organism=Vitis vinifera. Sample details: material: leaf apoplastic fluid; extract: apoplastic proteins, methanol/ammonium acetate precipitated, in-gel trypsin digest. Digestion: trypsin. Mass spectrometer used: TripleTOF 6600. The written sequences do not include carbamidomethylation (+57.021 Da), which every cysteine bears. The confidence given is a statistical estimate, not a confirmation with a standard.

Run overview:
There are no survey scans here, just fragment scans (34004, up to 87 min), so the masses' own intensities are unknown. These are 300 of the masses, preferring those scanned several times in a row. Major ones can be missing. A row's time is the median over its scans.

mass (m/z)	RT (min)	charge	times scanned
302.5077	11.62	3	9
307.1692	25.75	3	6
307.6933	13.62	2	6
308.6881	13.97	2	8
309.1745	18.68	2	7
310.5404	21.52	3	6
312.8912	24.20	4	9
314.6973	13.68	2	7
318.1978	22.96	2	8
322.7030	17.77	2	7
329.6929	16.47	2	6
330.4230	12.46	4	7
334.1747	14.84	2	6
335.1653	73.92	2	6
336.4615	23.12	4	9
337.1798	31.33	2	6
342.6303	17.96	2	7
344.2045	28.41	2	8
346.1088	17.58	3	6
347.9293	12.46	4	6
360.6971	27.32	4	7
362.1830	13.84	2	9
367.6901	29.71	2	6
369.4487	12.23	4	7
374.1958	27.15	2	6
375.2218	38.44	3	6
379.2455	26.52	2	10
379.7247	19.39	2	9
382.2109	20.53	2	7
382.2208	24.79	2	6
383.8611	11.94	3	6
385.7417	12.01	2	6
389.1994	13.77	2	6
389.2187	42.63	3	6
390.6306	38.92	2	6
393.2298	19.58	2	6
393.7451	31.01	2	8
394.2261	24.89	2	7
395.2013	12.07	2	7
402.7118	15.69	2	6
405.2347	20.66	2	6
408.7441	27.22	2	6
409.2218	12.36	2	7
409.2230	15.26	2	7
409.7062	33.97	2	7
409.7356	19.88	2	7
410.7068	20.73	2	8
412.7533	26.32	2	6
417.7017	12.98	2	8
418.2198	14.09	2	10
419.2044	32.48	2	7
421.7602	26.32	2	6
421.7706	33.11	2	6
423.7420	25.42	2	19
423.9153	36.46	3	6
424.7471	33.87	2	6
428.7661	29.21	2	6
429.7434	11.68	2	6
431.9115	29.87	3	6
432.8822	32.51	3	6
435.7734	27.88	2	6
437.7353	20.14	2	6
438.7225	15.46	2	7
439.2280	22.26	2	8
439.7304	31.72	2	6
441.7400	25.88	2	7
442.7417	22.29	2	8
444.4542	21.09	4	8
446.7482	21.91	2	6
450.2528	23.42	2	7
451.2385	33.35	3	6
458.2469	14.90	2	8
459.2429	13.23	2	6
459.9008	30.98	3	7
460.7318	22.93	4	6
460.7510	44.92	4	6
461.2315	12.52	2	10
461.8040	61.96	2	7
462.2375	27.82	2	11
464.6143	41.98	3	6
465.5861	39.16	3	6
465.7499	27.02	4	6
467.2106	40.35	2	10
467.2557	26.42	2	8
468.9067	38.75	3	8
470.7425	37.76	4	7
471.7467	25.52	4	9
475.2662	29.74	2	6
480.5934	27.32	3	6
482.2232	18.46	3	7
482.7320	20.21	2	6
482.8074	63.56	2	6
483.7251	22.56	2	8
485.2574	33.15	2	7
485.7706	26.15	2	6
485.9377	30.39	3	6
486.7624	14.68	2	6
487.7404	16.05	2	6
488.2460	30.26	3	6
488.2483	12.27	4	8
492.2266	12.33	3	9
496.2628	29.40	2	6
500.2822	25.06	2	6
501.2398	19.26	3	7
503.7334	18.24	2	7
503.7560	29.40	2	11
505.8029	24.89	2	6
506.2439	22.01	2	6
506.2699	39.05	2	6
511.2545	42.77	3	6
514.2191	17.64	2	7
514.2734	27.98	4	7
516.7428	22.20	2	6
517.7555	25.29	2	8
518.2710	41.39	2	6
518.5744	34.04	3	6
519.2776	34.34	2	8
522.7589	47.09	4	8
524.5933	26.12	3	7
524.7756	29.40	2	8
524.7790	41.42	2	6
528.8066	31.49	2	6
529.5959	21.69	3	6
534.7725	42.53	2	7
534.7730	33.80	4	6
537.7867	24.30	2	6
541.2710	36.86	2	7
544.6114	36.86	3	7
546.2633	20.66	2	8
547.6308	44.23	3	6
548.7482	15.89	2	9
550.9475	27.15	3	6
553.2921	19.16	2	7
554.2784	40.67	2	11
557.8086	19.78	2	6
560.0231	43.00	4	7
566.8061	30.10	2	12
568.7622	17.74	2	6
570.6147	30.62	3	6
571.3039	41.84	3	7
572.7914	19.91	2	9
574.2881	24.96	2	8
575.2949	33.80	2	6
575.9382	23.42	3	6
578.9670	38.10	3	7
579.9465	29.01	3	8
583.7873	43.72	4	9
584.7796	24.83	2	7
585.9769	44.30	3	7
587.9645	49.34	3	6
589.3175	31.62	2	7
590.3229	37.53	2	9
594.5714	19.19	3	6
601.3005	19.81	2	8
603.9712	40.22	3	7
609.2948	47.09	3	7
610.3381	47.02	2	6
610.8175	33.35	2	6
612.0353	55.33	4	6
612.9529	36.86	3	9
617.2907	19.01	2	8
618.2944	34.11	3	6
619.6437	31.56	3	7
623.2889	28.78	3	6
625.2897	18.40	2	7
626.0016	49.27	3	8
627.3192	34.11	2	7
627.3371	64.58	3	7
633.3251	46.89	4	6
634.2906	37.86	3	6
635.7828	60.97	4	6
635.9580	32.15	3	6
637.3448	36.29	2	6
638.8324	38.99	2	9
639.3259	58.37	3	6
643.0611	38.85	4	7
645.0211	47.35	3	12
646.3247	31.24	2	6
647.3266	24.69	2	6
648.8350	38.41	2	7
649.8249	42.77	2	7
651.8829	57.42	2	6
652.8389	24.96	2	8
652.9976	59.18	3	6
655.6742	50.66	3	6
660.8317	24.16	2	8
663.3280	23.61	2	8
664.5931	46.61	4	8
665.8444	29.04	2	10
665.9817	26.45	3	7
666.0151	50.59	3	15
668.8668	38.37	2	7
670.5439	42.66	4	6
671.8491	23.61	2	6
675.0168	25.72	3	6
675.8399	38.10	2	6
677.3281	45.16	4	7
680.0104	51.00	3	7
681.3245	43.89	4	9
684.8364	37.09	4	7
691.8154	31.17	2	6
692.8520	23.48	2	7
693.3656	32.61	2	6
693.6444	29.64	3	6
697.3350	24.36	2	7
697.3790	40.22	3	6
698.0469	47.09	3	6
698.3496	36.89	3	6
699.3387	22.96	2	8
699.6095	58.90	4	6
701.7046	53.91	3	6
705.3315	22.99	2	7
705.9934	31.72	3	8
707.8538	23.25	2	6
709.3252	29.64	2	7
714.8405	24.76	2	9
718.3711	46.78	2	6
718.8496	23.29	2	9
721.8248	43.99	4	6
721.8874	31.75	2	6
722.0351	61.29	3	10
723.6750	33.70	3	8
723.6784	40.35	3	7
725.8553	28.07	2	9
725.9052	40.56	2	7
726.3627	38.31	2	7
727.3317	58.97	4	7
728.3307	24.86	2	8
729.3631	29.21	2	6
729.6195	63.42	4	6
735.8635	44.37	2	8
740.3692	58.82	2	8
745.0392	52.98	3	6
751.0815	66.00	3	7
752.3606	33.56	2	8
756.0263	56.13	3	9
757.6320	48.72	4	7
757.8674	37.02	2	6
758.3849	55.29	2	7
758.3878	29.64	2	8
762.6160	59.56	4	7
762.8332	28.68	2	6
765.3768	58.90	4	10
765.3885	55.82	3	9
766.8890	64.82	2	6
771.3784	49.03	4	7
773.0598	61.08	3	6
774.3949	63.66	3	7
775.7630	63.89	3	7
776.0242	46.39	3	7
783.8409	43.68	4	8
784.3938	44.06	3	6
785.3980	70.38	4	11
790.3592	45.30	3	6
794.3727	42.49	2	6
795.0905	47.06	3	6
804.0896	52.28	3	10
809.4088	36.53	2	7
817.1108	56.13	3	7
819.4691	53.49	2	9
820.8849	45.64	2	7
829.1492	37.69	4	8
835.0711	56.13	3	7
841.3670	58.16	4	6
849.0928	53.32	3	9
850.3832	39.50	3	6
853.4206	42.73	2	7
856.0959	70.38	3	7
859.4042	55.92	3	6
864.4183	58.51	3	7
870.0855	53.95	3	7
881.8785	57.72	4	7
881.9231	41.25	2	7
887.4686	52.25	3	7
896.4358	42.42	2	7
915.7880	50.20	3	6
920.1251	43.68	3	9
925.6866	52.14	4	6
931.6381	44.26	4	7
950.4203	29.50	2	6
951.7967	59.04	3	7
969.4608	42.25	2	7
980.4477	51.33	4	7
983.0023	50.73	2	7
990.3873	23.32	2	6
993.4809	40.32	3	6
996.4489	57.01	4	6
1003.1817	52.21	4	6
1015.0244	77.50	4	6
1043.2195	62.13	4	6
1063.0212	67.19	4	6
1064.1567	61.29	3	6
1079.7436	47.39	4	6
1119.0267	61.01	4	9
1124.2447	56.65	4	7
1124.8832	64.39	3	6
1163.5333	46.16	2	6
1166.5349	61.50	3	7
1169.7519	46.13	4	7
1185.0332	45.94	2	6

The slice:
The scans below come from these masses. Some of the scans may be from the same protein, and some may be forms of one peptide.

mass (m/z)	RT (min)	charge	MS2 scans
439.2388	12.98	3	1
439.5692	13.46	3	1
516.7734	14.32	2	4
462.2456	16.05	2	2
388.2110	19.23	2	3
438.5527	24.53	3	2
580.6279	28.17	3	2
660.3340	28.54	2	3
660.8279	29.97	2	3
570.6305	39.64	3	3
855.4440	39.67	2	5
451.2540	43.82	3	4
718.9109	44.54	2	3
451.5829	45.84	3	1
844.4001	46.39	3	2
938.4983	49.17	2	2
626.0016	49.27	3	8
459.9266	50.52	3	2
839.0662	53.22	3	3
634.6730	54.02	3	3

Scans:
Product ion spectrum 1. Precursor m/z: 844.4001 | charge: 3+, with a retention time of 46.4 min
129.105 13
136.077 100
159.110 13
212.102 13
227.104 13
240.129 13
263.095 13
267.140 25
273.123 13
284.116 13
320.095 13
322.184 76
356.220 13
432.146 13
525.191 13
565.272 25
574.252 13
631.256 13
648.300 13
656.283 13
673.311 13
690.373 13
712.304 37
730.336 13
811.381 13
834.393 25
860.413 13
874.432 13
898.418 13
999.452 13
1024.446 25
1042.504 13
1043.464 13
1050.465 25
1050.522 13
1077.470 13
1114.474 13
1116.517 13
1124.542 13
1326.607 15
Possible sequences:
* VGSISDNPTGGGVYLDTSVM(ox)GADFR [probable]
Interpreted peaks:
322.184: y2
565.272: y5
712.304: y6
811.381: y7
898.418: y8
999.452: y9
1114.474: y10
673.311: b7
1042.504: b12
648.300: y6-64
656.283: b7-17
1024.446: b12-18
1124.542: b13-17
129.105: a2
212.102: internal-NP
273.123: internal-TGGG
136.077: imm Y

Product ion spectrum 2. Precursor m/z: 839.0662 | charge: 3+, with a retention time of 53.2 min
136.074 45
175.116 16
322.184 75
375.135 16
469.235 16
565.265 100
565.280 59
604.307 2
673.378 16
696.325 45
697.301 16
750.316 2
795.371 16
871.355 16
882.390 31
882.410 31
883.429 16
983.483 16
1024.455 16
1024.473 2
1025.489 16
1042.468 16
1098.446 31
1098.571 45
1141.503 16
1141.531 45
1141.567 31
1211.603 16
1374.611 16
Relative to scan 1, this peptide measures about 16.00 Da lighter. The peaks in common include scan 1's y2 and y5. Moved by the same mass: scan 1's y7 to 795.371, y8 to 882.410.
Possible sequences:
* VGSISDNPTGGGVYLDTSVMGADFR [probable]
Interpreted peaks:
175.116: y1
322.184: y2
565.280: y5
696.325: y6
795.371: y7
882.410: y8
983.483: y9
1098.446: y10
1211.603: y11
1374.611: y12
1042.468: b12
1141.531: b13
1024.473: b12-18
375.135: internal-MGAD
469.235: internal-PTGGGV
136.074: imm Y

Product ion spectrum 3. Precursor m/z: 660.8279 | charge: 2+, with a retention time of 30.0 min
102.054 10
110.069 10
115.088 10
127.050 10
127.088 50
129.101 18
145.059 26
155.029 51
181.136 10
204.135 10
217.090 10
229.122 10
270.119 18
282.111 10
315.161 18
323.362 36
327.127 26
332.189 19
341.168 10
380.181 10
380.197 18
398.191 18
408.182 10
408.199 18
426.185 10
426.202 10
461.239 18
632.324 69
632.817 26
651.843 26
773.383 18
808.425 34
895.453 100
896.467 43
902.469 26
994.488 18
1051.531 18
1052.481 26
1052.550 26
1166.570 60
Possible sequences:
* GPN(deam)GVSFTVEQGK [confident]
Interpreted peaks:
204.135: y2
332.189: y3
461.239: y4
808.425: y7
895.453: y8
994.488: y9
1051.531: y10
1166.570: y11
632.324: y12^2+
327.127: b4
426.202: b5
129.101: y1-18
315.161: y3-17
408.182: b5-18
127.088: a2
651.843: prec-18^2+
229.122: internal-VE
102.054: imm E
632.817: y12^2+ isotope
896.467: y8 isotope

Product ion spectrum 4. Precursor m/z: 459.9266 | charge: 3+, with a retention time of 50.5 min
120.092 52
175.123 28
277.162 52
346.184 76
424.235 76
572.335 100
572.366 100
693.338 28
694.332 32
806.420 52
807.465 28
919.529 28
Possible sequences:
* (+26)-LHFPDGILINGR [probable]
Interpreted peaks:
175.123: y1
346.184: y3
572.366: y5
277.162: b2
424.235: b3
693.338: b6
806.420: b7
919.529: b8

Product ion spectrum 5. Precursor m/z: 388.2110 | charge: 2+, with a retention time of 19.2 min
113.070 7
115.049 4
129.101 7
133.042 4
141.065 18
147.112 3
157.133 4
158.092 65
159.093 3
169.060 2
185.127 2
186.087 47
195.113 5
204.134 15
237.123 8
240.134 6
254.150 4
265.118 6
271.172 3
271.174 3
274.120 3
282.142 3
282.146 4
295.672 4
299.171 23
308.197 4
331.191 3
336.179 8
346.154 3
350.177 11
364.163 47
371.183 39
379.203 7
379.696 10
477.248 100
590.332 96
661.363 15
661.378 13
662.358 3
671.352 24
Possible sequences:
* NALLCGK [confident]
Interpreted peaks:
147.112: y1
204.134: y2
364.163: y3
477.248: y4
590.332: y5
295.672: y5^2+
661.363: y6
331.191: y6^2+
186.087: b2
299.171: b3
129.101: y1-18
346.154: y3-18
169.060: b2-17
282.146: b3-17
158.092: a2
271.174: a3
379.203: prec-18^2+
379.696: prec-17^2+
157.133: internal-AL-28
185.127: internal-AL
274.120: internal-LC
133.042: imm C(cam)
159.093: a2 isotope
662.358: y6 isotope

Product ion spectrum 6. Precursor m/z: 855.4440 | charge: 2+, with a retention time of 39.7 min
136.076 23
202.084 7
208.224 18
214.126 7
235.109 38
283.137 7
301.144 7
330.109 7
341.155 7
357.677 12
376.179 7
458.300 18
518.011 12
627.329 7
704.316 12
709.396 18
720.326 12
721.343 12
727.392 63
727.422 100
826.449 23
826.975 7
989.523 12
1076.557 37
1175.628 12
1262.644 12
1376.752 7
Possible sequences:
* YAVNSVSYVPGDTPLK [confident]
Interpreted peaks:
458.300: y4
727.392: y7
826.449: y8
989.523: y9
1076.557: y10
1175.628: y11
1262.644: y12
1376.752: y13
235.109: b2
721.343: b7
709.396: y7-18
704.316: b7-17
202.084: internal-NS
283.137: internal-VNS-18
301.144: internal-VNS
136.076: imm Y

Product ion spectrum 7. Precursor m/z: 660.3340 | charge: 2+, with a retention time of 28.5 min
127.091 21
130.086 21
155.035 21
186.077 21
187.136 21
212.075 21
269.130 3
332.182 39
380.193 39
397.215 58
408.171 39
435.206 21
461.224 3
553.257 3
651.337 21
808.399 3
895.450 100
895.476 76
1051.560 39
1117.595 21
Possible sequences:
* GPNGVSFTVEQGK [probable]
Interpreted peaks:
332.182: y3
461.224: y4
808.399: y7
895.450: y8
1051.560: y10
269.130: b3
130.086: y1-17
408.171: b5-17
127.091: a2
651.337: prec-18^2+

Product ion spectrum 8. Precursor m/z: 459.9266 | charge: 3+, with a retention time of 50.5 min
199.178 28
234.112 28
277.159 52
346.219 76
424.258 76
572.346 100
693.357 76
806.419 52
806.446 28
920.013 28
Possible sequences:
* (+26)-LHFPDGILINGR [possible]
Interpreted peaks:
572.346: y5
277.159: b2
693.357: b6
806.419: b7

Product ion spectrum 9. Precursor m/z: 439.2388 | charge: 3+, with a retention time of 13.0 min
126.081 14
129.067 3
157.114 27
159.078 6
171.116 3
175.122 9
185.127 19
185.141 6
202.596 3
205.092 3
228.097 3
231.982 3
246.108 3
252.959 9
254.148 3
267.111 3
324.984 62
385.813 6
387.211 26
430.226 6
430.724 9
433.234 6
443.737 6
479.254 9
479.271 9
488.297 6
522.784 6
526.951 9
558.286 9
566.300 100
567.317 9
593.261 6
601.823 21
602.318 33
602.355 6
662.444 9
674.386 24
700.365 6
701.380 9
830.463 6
Possible sequences:
* LASSAGQVNGKQR [confident]
Interpreted peaks:
175.122: y1
488.297: y4
602.355: y5
701.380: y6
443.737: y8^2+
479.271: y9^2+
522.784: y10^2+
566.300: y11^2+
601.823: y12^2+
185.127: b2
430.226: b5
254.148: b3-18
433.234: prec-18^3+
228.097: internal-ASS-18
246.108: internal-ASS

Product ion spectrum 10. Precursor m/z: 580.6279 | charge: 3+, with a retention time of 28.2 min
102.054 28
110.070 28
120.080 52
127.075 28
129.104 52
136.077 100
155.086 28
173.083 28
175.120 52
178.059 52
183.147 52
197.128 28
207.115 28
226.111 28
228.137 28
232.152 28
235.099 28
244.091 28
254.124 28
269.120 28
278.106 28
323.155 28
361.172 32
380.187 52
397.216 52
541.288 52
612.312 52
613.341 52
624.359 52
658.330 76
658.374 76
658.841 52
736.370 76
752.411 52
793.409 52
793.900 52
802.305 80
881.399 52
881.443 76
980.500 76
Possible sequences:
* GPNGVSFTVEQGKTYR [confident]
Interpreted peaks:
175.120: y1
624.359: y5
752.411: y6
881.443: y7
980.500: y8
541.288: y9^2+
658.330: y11^2+
736.370: y13^2+
793.409: y14^2+
155.086: b2
269.120: b3
102.054: imm E
120.080: imm F
136.077: imm Y
658.841: y11^2+ isotope
793.900: y14^2+ isotope

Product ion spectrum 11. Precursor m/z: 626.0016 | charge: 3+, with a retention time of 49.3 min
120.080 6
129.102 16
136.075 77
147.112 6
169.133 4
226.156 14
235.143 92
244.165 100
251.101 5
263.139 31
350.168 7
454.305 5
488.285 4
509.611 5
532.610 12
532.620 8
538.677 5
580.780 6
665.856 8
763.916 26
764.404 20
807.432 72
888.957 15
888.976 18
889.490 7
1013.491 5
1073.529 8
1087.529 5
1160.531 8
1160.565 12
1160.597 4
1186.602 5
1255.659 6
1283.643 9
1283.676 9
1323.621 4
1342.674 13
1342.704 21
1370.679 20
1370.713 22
Possible sequences:
* VYSPVESIRDEFPIPK [probable]
Interpreted peaks:
147.112: y1
244.165: y2
454.305: y4
665.856: y11^2+
763.916: y13^2+
509.611: y13^3+
807.432: y14^2+
888.957: y15^2+
263.139: b2
350.168: b3
129.102: y1-18
226.156: y2-18
235.143: a2
251.101: internal-YS
120.080: imm F
136.075: imm Y
764.404: y13^2+ isotope

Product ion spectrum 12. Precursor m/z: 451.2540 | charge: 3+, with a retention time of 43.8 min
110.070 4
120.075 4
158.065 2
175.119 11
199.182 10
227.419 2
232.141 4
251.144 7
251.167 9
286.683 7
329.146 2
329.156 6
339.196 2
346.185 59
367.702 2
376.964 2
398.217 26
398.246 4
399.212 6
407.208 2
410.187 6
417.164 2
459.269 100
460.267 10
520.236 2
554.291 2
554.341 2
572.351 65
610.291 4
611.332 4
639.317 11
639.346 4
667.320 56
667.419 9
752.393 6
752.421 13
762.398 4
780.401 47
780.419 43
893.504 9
Compared with scan 4, the neutral mass is about 26.02 Da lighter. Recurring here: scan 4's y1 and y3. Moved by the same mass: scan 4's b2 to 251.144, b3 to 398.217, b6 to 667.320, b7 to 780.401, b8 to 893.504.
Possible sequences:
* LHFPDGILINGR [confident]
Interpreted peaks:
175.119: y1
232.141: y2
346.185: y3
459.269: y4
572.351: y5
286.683: y5^2+
251.144: b2
398.217: b3
610.291: b5
667.320: b6
780.401: b7
893.504: b8
329.156: y3-17
611.332: y11-17^2+
762.398: b7-18
639.317: a6
752.421: a7
398.246: internal-LING
110.070: imm H
460.267: y4 isotope

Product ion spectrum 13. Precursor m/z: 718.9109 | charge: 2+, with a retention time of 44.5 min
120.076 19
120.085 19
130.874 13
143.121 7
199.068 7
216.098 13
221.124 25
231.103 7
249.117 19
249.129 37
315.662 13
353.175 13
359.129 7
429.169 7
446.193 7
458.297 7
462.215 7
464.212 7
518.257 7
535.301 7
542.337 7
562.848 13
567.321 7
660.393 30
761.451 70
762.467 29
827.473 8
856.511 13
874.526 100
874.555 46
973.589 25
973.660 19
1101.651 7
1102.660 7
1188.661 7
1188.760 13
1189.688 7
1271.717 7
Possible sequences:
* FTSQVLTTTGILR [confident]
Interpreted peaks:
458.297: y4
660.393: y6
761.451: y7
874.526: y8
973.589: y9
1101.651: y10
1188.661: y11
249.129: b2
464.212: b4
542.337: y5-17
856.511: y8-18
1271.717: y12-18
231.103: b2-18
446.193: b4-18
120.085: a1
221.124: a2
216.098: internal-SQ
762.467: y7 isotope
1102.660: y10 isotope

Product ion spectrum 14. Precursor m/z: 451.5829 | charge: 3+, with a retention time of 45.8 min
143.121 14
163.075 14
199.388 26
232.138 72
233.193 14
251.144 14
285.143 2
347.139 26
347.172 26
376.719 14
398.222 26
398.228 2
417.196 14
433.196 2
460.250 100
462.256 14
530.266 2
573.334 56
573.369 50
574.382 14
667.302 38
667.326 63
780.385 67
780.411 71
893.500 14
Compared with scan 12, the neutral mass is about 0.99 Da heavier. Shared peaks include scan 12's b3, b6, b7, b8 and y2. Moved by the same mass: that scan's y3 to 347.172, y4 to 460.250, y5 to 573.334.
Possible sequences:
* LHFPDGILIN(deam)GR [confident]
Interpreted peaks:
232.138: y2
347.172: y3
460.250: y4
573.334: y5
398.222: b3
667.326: b6
780.411: b7
893.500: b8

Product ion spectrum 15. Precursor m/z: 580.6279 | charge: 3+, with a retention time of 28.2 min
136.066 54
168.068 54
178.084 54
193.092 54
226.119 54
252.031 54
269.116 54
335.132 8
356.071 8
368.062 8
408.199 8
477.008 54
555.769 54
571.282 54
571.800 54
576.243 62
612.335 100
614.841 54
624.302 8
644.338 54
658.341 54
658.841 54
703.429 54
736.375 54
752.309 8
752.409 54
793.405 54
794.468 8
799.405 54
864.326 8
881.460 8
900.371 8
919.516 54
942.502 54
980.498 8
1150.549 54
The same precursor as scan 10 and at about the same time. Shared peaks include scan 10's b3, y6, y7, y8, y11^2+, y13^2+ and y14^2+.
Possible sequences:
* GPNGVSFTVEQGKTYR [probable]
Interpreted peaks:
752.409: y6
881.460: y7
980.498: y8
614.841: y10^2+
658.341: y11^2+
736.375: y13^2+
793.405: y14^2+
269.116: b3
408.199: b5-17
658.841: y11^2+ isotope

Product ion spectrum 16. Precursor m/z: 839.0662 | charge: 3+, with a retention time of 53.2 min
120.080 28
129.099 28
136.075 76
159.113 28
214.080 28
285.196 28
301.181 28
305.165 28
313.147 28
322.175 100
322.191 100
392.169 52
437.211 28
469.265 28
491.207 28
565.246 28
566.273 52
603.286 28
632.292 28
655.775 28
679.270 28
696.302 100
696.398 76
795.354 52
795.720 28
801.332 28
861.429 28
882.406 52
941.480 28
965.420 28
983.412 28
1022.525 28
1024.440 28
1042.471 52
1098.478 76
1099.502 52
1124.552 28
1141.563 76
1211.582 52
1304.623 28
The same precursor as scan 2 and at about the same time. Recurring here: that scan's b12, y2, y7, y8 and y11.
Possible sequences:
* VGSISDNPTGGGVYLDTSVMGADFR [probable]
Interpreted peaks:
322.191: y2
437.211: y3
565.246: y5
696.302: y6
795.354: y7
882.406: y8
1098.478: y10
1211.582: y11
1042.471: b12
1141.563: b13
1304.623: b14
305.165: y2-17
491.207: y4-17
679.270: y6-17
965.420: y9-18
1024.440: b12-18
1124.552: b13-17
129.099: a2
313.147: internal-NPT
120.080: imm F
136.075: imm Y

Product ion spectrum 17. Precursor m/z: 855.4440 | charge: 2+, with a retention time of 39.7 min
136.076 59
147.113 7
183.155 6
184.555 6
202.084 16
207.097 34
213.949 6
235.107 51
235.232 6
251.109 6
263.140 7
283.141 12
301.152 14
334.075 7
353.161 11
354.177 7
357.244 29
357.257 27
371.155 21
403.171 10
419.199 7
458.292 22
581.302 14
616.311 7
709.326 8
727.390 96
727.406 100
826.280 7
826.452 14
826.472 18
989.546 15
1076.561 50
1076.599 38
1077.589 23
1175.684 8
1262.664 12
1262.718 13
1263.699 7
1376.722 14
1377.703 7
The same precursor as scan 6 and at about the same time. Shared peaks include scan 6's b2, y4, y7, y9, y10, y12 and y13.
Possible sequences:
* YAVNSVSYVPGDTPLK [confident]
Interpreted peaks:
147.113: y1
357.244: y3
458.292: y4
727.406: y7
826.472: y8
989.546: y9
1076.561: y10
1262.664: y12
1376.722: y13
235.107: b2
616.311: b6-18
202.084: internal-NS
263.140: internal-YV
283.141: internal-VNS-18
301.152: internal-VNS
371.155: internal-PGDT
581.302: internal-PGDTPL
136.076: imm Y
1377.703: y13 isotope

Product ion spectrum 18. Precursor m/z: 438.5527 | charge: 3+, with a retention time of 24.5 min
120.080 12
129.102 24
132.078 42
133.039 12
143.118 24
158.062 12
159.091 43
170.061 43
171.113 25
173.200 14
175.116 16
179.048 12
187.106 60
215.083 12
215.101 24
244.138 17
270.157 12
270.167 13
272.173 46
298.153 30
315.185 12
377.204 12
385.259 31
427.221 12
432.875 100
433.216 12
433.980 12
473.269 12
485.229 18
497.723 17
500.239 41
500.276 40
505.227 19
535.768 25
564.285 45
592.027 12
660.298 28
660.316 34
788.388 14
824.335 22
Possible sequences:
* WKPNQCDLPR [confident]
Interpreted peaks:
175.116: y1
272.173: y2
385.259: y3
500.276: y4
660.316: y5
788.388: y6
500.239: y8^2+
564.285: y9^2+
315.185: b2
298.153: b2-17
432.875: prec-17^3+
159.091: imm W
433.216: prec-17^3+ isotope

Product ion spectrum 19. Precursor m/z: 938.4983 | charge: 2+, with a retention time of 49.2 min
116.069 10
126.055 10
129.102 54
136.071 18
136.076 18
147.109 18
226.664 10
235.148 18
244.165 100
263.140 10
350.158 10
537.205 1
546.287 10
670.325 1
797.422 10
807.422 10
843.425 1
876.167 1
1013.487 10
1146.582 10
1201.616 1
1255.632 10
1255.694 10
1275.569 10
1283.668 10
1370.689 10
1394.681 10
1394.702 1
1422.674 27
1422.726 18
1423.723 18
The same neutral mass as scan 11, at another charge and at about the same time. The peaks in common include that scan's b2, b3, y1, y2 and y14^2+.
Possible sequences:
* VYSPVESIRDEFPIPK [confident]
Interpreted peaks:
147.109: y1
244.165: y2
1201.616: y10
807.422: y14^2+
263.140: b2
350.158: b3
546.287: b5
1146.582: b10
1275.569: b11
1422.674: b12
129.102: y1-18
235.148: a2
1394.681: a12
136.076: imm Y

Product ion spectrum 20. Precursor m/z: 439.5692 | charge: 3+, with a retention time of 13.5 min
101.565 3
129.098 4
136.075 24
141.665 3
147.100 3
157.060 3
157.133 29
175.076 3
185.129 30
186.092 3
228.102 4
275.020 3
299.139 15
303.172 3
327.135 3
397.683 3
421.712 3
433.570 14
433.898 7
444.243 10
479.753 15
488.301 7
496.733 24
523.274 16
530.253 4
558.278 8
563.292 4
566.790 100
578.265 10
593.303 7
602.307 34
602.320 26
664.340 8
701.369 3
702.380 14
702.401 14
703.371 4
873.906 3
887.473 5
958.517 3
Relative to scan 9, this peptide measures about 0.99 Da heavier. Recurring here: that scan's b2 and y4. Shifted by that mass, divided by the ion's charge: that scan's y6 to 702.380, y8^2+ to 444.243, y10^2+ to 523.274, y11^2+ to 566.790, y12^2+ to 602.307.
Possible sequences:
* LASSAGQVN(deam)GKQR [likely]
* LASSAGQ(deam)VNGKQR [unlikely]
Interpreted peaks, taking the likeliest candidate:
303.172: y2
488.301: y4
702.380: y6
887.473: y8
444.243: y8^2+
958.517: y9
479.753: y9^2+
523.274: y10^2+
566.790: y11^2+
602.307: y12^2+
185.129: b2
558.278: y11-17^2+
593.303: y12-18^2+
563.292: b12-17^2+
157.133: a2
433.570: prec-18^3+
433.898: prec-17^3+
157.060: internal-SS-18
175.076: internal-SS

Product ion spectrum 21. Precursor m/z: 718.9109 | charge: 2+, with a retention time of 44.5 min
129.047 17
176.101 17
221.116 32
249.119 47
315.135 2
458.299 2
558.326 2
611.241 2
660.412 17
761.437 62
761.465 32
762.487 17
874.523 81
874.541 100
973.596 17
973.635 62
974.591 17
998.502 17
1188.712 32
The same precursor as scan 13 and at about the same time. Recurring here: scan 13's y4, y7, y8 and y9.
Possible sequences:
* FTSQVLTTTGILR [confident]
Interpreted peaks:
458.299: y4
660.412: y6
761.465: y7
874.541: y8
973.596: y9
1188.712: y11
249.119: b2
974.591: y9 isotope

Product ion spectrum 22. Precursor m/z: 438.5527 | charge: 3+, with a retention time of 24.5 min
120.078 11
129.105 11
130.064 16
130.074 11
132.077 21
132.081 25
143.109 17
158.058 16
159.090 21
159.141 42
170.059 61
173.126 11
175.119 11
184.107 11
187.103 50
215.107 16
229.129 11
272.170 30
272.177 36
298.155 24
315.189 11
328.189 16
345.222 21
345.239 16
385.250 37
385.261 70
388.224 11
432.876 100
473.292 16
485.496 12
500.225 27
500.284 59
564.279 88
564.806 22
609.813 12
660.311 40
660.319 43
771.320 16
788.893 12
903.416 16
Same precursor as scan 18 and at about the same time. Shared peaks include that scan's b2, y1, y2, y3, y4, y5 and y9^2+.
Possible sequences:
* WKPNQCDLPR [confident]
Interpreted peaks:
175.119: y1
272.170: y2
385.261: y3
500.284: y4
660.311: y5
500.225: y8^2+
564.279: y9^2+
315.189: b2
771.320: y6-17
298.155: b2-17
432.876: prec-17^3+
159.090: imm W

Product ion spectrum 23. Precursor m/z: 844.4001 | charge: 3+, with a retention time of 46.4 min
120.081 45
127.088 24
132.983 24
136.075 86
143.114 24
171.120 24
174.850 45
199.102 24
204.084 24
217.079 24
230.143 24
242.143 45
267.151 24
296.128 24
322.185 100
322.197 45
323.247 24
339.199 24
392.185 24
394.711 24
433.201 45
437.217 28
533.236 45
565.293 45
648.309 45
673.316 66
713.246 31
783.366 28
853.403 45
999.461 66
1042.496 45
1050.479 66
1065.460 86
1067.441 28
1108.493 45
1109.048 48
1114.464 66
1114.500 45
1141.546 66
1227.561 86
The same precursor as scan 1 and at about the same time. Recurring here: scan 1's b7, b12, y2 and y9.
Possible sequences:
* VGSISDNPTGGGVYLDTSVM(ox)GADFR [probable]
Interpreted peaks:
322.185: y2
437.217: y3
565.293: y5
999.461: y9
1114.500: y10
1227.561: y11
673.316: b7
1042.496: b12
1141.546: b13
648.309: y6-64
1050.479: y10-64
339.199: b4-18
853.403: b9-18
217.079: internal-DT
392.185: internal-YLD
120.081: imm F
136.075: imm Y

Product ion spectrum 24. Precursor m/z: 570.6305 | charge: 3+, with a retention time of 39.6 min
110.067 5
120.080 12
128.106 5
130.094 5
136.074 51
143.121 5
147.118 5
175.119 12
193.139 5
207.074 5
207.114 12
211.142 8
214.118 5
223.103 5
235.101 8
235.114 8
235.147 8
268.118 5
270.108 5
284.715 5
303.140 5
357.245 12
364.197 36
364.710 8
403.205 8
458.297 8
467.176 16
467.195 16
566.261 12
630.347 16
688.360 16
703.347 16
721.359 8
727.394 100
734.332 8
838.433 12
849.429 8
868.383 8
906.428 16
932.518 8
Same neutral mass as scan 6, at another charge and at about the same time. Shared peaks include that scan's b2, b7, y4 and y7.
Possible sequences:
* YAVNSVSYVPGDTPLK [probable]
Interpreted peaks:
147.118: y1
357.245: y3
458.297: y4
630.347: y6
727.394: y7
364.197: y7^2+
235.114: b2
721.359: b7
703.347: b7-18
207.114: a2
211.142: internal-PL
214.118: internal-VN
270.108: internal-PGD
136.074: imm Y

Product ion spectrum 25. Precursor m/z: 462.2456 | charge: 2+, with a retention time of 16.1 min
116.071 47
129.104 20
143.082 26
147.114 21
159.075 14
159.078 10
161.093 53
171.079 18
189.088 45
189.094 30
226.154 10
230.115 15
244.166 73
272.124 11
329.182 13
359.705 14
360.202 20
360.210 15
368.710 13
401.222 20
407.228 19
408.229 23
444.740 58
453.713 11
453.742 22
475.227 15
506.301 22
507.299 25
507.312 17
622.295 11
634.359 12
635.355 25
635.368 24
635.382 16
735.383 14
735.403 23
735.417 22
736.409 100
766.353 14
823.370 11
Possible sequences:
* STTQVYPK [confident]
Interpreted peaks:
147.114: y1
244.166: y2
407.228: y3
506.301: y4
634.359: y5
735.403: y6
189.088: b2
129.104: y1-18
226.154: y2-18
171.079: b2-18
272.124: b3-18
161.093: a2
329.182: internal-TQV

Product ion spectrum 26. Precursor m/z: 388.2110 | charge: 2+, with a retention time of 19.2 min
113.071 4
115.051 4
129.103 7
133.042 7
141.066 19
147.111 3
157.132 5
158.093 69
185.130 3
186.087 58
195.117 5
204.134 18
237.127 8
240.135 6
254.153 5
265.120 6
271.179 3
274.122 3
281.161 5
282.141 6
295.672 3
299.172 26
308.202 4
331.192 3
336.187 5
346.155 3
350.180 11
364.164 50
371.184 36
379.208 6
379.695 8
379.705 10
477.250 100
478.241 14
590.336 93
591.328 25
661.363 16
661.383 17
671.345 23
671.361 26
The same precursor as scan 5 and at about the same time. The peaks in common include scan 5's y1, y2, y3, y4, y5, y5^2+, y6 and y6^2+.
Possible sequences:
* NALLCGK [confident]
Interpreted peaks:
147.111: y1
204.134: y2
364.164: y3
477.250: y4
590.336: y5
295.672: y5^2+
661.363: y6
331.192: y6^2+
186.087: b2
299.172: b3
129.103: y1-18
346.155: y3-18
281.161: b3-18
282.141: b3-17
158.093: a2
271.179: a3
379.208: prec-18^2+
379.695: prec-17^2+
157.132: internal-AL-28
185.130: internal-AL
274.122: internal-LC
133.042: imm C(cam)

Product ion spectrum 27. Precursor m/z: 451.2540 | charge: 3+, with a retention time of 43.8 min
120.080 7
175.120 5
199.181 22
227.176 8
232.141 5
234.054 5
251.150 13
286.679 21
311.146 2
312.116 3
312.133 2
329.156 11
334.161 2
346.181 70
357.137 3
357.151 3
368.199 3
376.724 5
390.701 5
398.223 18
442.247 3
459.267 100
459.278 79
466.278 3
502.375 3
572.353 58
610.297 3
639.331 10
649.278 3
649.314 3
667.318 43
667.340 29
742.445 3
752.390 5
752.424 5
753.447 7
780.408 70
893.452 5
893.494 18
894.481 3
Same precursor as scan 12 and at about the same time. Shared peaks include scan 12's b7, b8, y1, y2, y3, y4, y5 and y5^2+.
Possible sequences:
* LHFPDGILINGR [confident]
Interpreted peaks:
175.120: y1
232.141: y2
346.181: y3
459.267: y4
572.353: y5
286.679: y5^2+
742.445: y7
251.150: b2
398.223: b3
610.297: b5
667.318: b6
334.161: b6^2+
780.408: b7
390.701: b7^2+
893.494: b8
329.156: y3-17
442.247: y4-17
649.314: b6-18
639.331: a6
199.181: internal-IL-28
227.176: internal-IL
120.080: imm F

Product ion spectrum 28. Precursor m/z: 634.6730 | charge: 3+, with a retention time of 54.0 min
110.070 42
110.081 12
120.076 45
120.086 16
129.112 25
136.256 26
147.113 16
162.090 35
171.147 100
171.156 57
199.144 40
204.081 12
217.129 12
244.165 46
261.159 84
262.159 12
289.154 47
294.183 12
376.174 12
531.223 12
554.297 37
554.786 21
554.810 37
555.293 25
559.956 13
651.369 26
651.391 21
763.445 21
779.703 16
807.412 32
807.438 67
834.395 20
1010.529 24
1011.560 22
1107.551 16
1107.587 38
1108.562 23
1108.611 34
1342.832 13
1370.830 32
Possible sequences:
* (+26)-VYSPVESIRDEFPIPK [unlikely]
Interpreted peaks:
147.113: y1
244.165: y2
807.438: y14^2+
289.154: b2
376.174: b3
554.297: b5-18
261.159: a2
129.112: imm R
262.159: a2 isotope
555.293: b5-18 isotope

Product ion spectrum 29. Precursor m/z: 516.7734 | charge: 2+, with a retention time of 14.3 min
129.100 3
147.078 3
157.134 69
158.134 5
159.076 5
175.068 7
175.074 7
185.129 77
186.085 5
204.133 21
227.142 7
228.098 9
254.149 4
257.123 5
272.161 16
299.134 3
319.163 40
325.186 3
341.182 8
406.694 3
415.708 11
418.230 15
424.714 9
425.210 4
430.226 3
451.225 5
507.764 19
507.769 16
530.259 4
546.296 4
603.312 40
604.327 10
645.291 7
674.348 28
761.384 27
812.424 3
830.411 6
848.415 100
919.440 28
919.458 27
Against scan 9, the neutral mass is about 283.16 Da lighter. Recurring here: that scan's b2 and b5. Moved by the same mass, divided by the ion's charge: that scan's y11^2+ to 424.714 (y9^2+ here).
Possible sequences:
* LASSAGQVN(deam)GK [confident]
Interpreted peaks:
204.133: y2
319.163: y3
418.230: y4
546.296: y5
603.312: y6
674.348: y7
761.384: y8
848.415: y9
424.714: y9^2+
919.440: y10
185.129: b2
272.161: b3
430.226: b5
129.100: y1-18
830.411: y9-18
415.708: y9-18^2+
451.225: y10-18^2+
254.149: b3-18
341.182: b4-18
157.134: a2
507.764: prec-18^2+
147.078: internal-SS-28
159.076: internal-AS
175.074: internal-SS
186.085: internal-GQ
257.123: internal-AGQ
158.134: a2 isotope
425.210: y9^2+ isotope

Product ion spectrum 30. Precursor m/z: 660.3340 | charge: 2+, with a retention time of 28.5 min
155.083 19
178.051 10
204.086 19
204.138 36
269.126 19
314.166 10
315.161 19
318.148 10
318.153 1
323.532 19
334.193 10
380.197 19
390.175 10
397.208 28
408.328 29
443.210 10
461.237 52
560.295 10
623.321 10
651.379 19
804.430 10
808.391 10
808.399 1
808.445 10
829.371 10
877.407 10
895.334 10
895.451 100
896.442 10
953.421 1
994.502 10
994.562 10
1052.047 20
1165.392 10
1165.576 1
Same precursor as scan 7 and at about the same time. The peaks in common include scan 7's b3, y4, y7 and y8.
Possible sequences:
* GPNGVSFTVEQGK [confident]
Interpreted peaks:
204.138: y2
461.237: y4
560.295: y5
808.399: y7
895.451: y8
994.502: y9
1165.576: y11
155.083: b2
269.126: b3
315.161: y3-17
443.210: y4-18
877.407: y8-18
623.321: y12-17^2+
896.442: y8 isotope

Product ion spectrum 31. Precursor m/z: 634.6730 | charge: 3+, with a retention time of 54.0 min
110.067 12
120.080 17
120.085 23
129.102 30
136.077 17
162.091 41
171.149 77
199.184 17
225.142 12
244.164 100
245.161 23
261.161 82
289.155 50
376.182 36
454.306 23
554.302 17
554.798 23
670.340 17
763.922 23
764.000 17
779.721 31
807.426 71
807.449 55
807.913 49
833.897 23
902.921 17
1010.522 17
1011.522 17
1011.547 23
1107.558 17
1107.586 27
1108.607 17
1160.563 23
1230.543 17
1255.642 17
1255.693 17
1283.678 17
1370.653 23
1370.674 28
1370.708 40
Possible sequences:
* (+26)-VYSPVESIRDEFPIPK [unlikely]
Interpreted peaks:
244.164: y2
454.306: y4
763.922: y13^2+
807.426: y14^2+
289.155: b2
376.182: b3
129.102: y1-18
554.302: b5-18
261.161: a2
120.080: imm F
136.077: imm Y

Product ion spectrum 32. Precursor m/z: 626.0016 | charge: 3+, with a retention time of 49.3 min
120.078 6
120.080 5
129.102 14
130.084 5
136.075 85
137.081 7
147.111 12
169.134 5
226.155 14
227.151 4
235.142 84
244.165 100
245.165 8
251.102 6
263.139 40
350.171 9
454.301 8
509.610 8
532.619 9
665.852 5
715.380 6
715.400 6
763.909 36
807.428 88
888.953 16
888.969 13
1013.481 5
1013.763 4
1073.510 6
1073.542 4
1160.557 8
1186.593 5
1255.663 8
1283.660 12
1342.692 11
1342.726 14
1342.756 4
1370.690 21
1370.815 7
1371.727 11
The same precursor as scan 11 and at about the same time. Shared peaks include scan 11's y1, y2, y4, y11^2+, y13^2+, y13^3+, y14^2+ and y15^2+.
Possible sequences:
* VYSPVESIRDEFPIPK [confident]
Interpreted peaks:
147.111: y1
244.165: y2
454.301: y4
665.852: y11^2+
715.380: y12^2+
763.909: y13^2+
509.610: y13^3+
807.428: y14^2+
888.969: y15^2+
263.139: b2
350.171: b3
129.102: y1-18
130.084: y1-17
226.155: y2-18
235.142: a2
251.102: internal-YS
120.080: imm F
136.075: imm Y
137.081: imm Y isotope
245.165: y2 isotope

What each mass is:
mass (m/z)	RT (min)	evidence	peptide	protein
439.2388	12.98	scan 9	LASSAGQVNGKQR	L-ascorbate oxidase-like (A0ABY9DNC4)
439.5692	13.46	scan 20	LASSAGQVN(deam)GKQR (uncertain)	L-ascorbate oxidase-like (A0ABY9DNC4), if the peptide is right
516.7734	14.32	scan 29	LASSAGQVN(deam)GK	L-ascorbate oxidase-like (A0ABY9DNC4)
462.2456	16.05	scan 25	STTQVYPK	L-ascorbate oxidase-like (A0ABY9DNC4)
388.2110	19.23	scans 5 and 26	NALLCGK	L-ascorbate oxidase-like (A0ABY9DNC4)
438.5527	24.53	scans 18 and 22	WKPNQCDLPR	Uncharacterized protein (F6H2L0)
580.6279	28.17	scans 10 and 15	GPNGVSFTVEQGKTYR	L-ascorbate oxidase-like (A0ABY9DNC4)
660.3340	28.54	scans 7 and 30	GPNGVSFTVEQGK	L-ascorbate oxidase-like (A0ABY9DNC4)
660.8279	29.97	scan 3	GPN(deam)GVSFTVEQGK	L-ascorbate oxidase-like (A0ABY9DNC4)
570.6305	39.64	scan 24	YAVNSVSYVPGDTPLK	L-ascorbate oxidase-like (A0ABY9DNC4)
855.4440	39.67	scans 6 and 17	YAVNSVSYVPGDTPLK	L-ascorbate oxidase-like (A0ABY9DNC4)
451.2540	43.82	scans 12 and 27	LHFPDGILINGR	L-ascorbate oxidase-like (A0ABY9DNC4)
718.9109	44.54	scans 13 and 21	FTSQVLTTTGILR	L-ascorbate oxidase-like (A0ABY9DNC4)
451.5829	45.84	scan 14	LHFPDGILIN(deam)GR	L-ascorbate oxidase-like (A0ABY9DNC4)
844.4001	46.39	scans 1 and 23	VGSISDNPTGGGVYLDTSVM(ox)GADFR	L-ascorbate oxidase-like (A0ABY9DNC4)
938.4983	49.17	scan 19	VYSPVESIRDEFPIPK	L-ascorbate oxidase-like (A0ABY9DNC4)
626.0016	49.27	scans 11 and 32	VYSPVESIRDEFPIPK	L-ascorbate oxidase-like (A0ABY9DNC4)
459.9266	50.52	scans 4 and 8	(+26)-LHFPDGILINGR	L-ascorbate oxidase-like (A0ABY9DNC4)
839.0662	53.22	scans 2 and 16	VGSISDNPTGGGVYLDTSVMGADFR	L-ascorbate oxidase-like (A0ABY9DNC4)
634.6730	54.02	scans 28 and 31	(+26)-VYSPVESIRDEFPIPK (only a guess)	L-ascorbate oxidase-like (A0ABY9DNC4), if the peptide is right

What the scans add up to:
- Scans 1, 2, 3, 4, 5, 6, 7, 9, 10, 11, 12, 13, 14, 15, 16, 17, 19, 21, 23, 24, 25, 26, 27, 29, 30 and 32: 11 peptides of L-ascorbate oxidase-like (VitviT2T_026951, A0ABY9DNC4). These scans cover residues 185-212, 280-292, 352-380, 393-417, 468-475 and 510-532 of its 541 residues. Scans 8, 20, 28 and 31 may belong here too.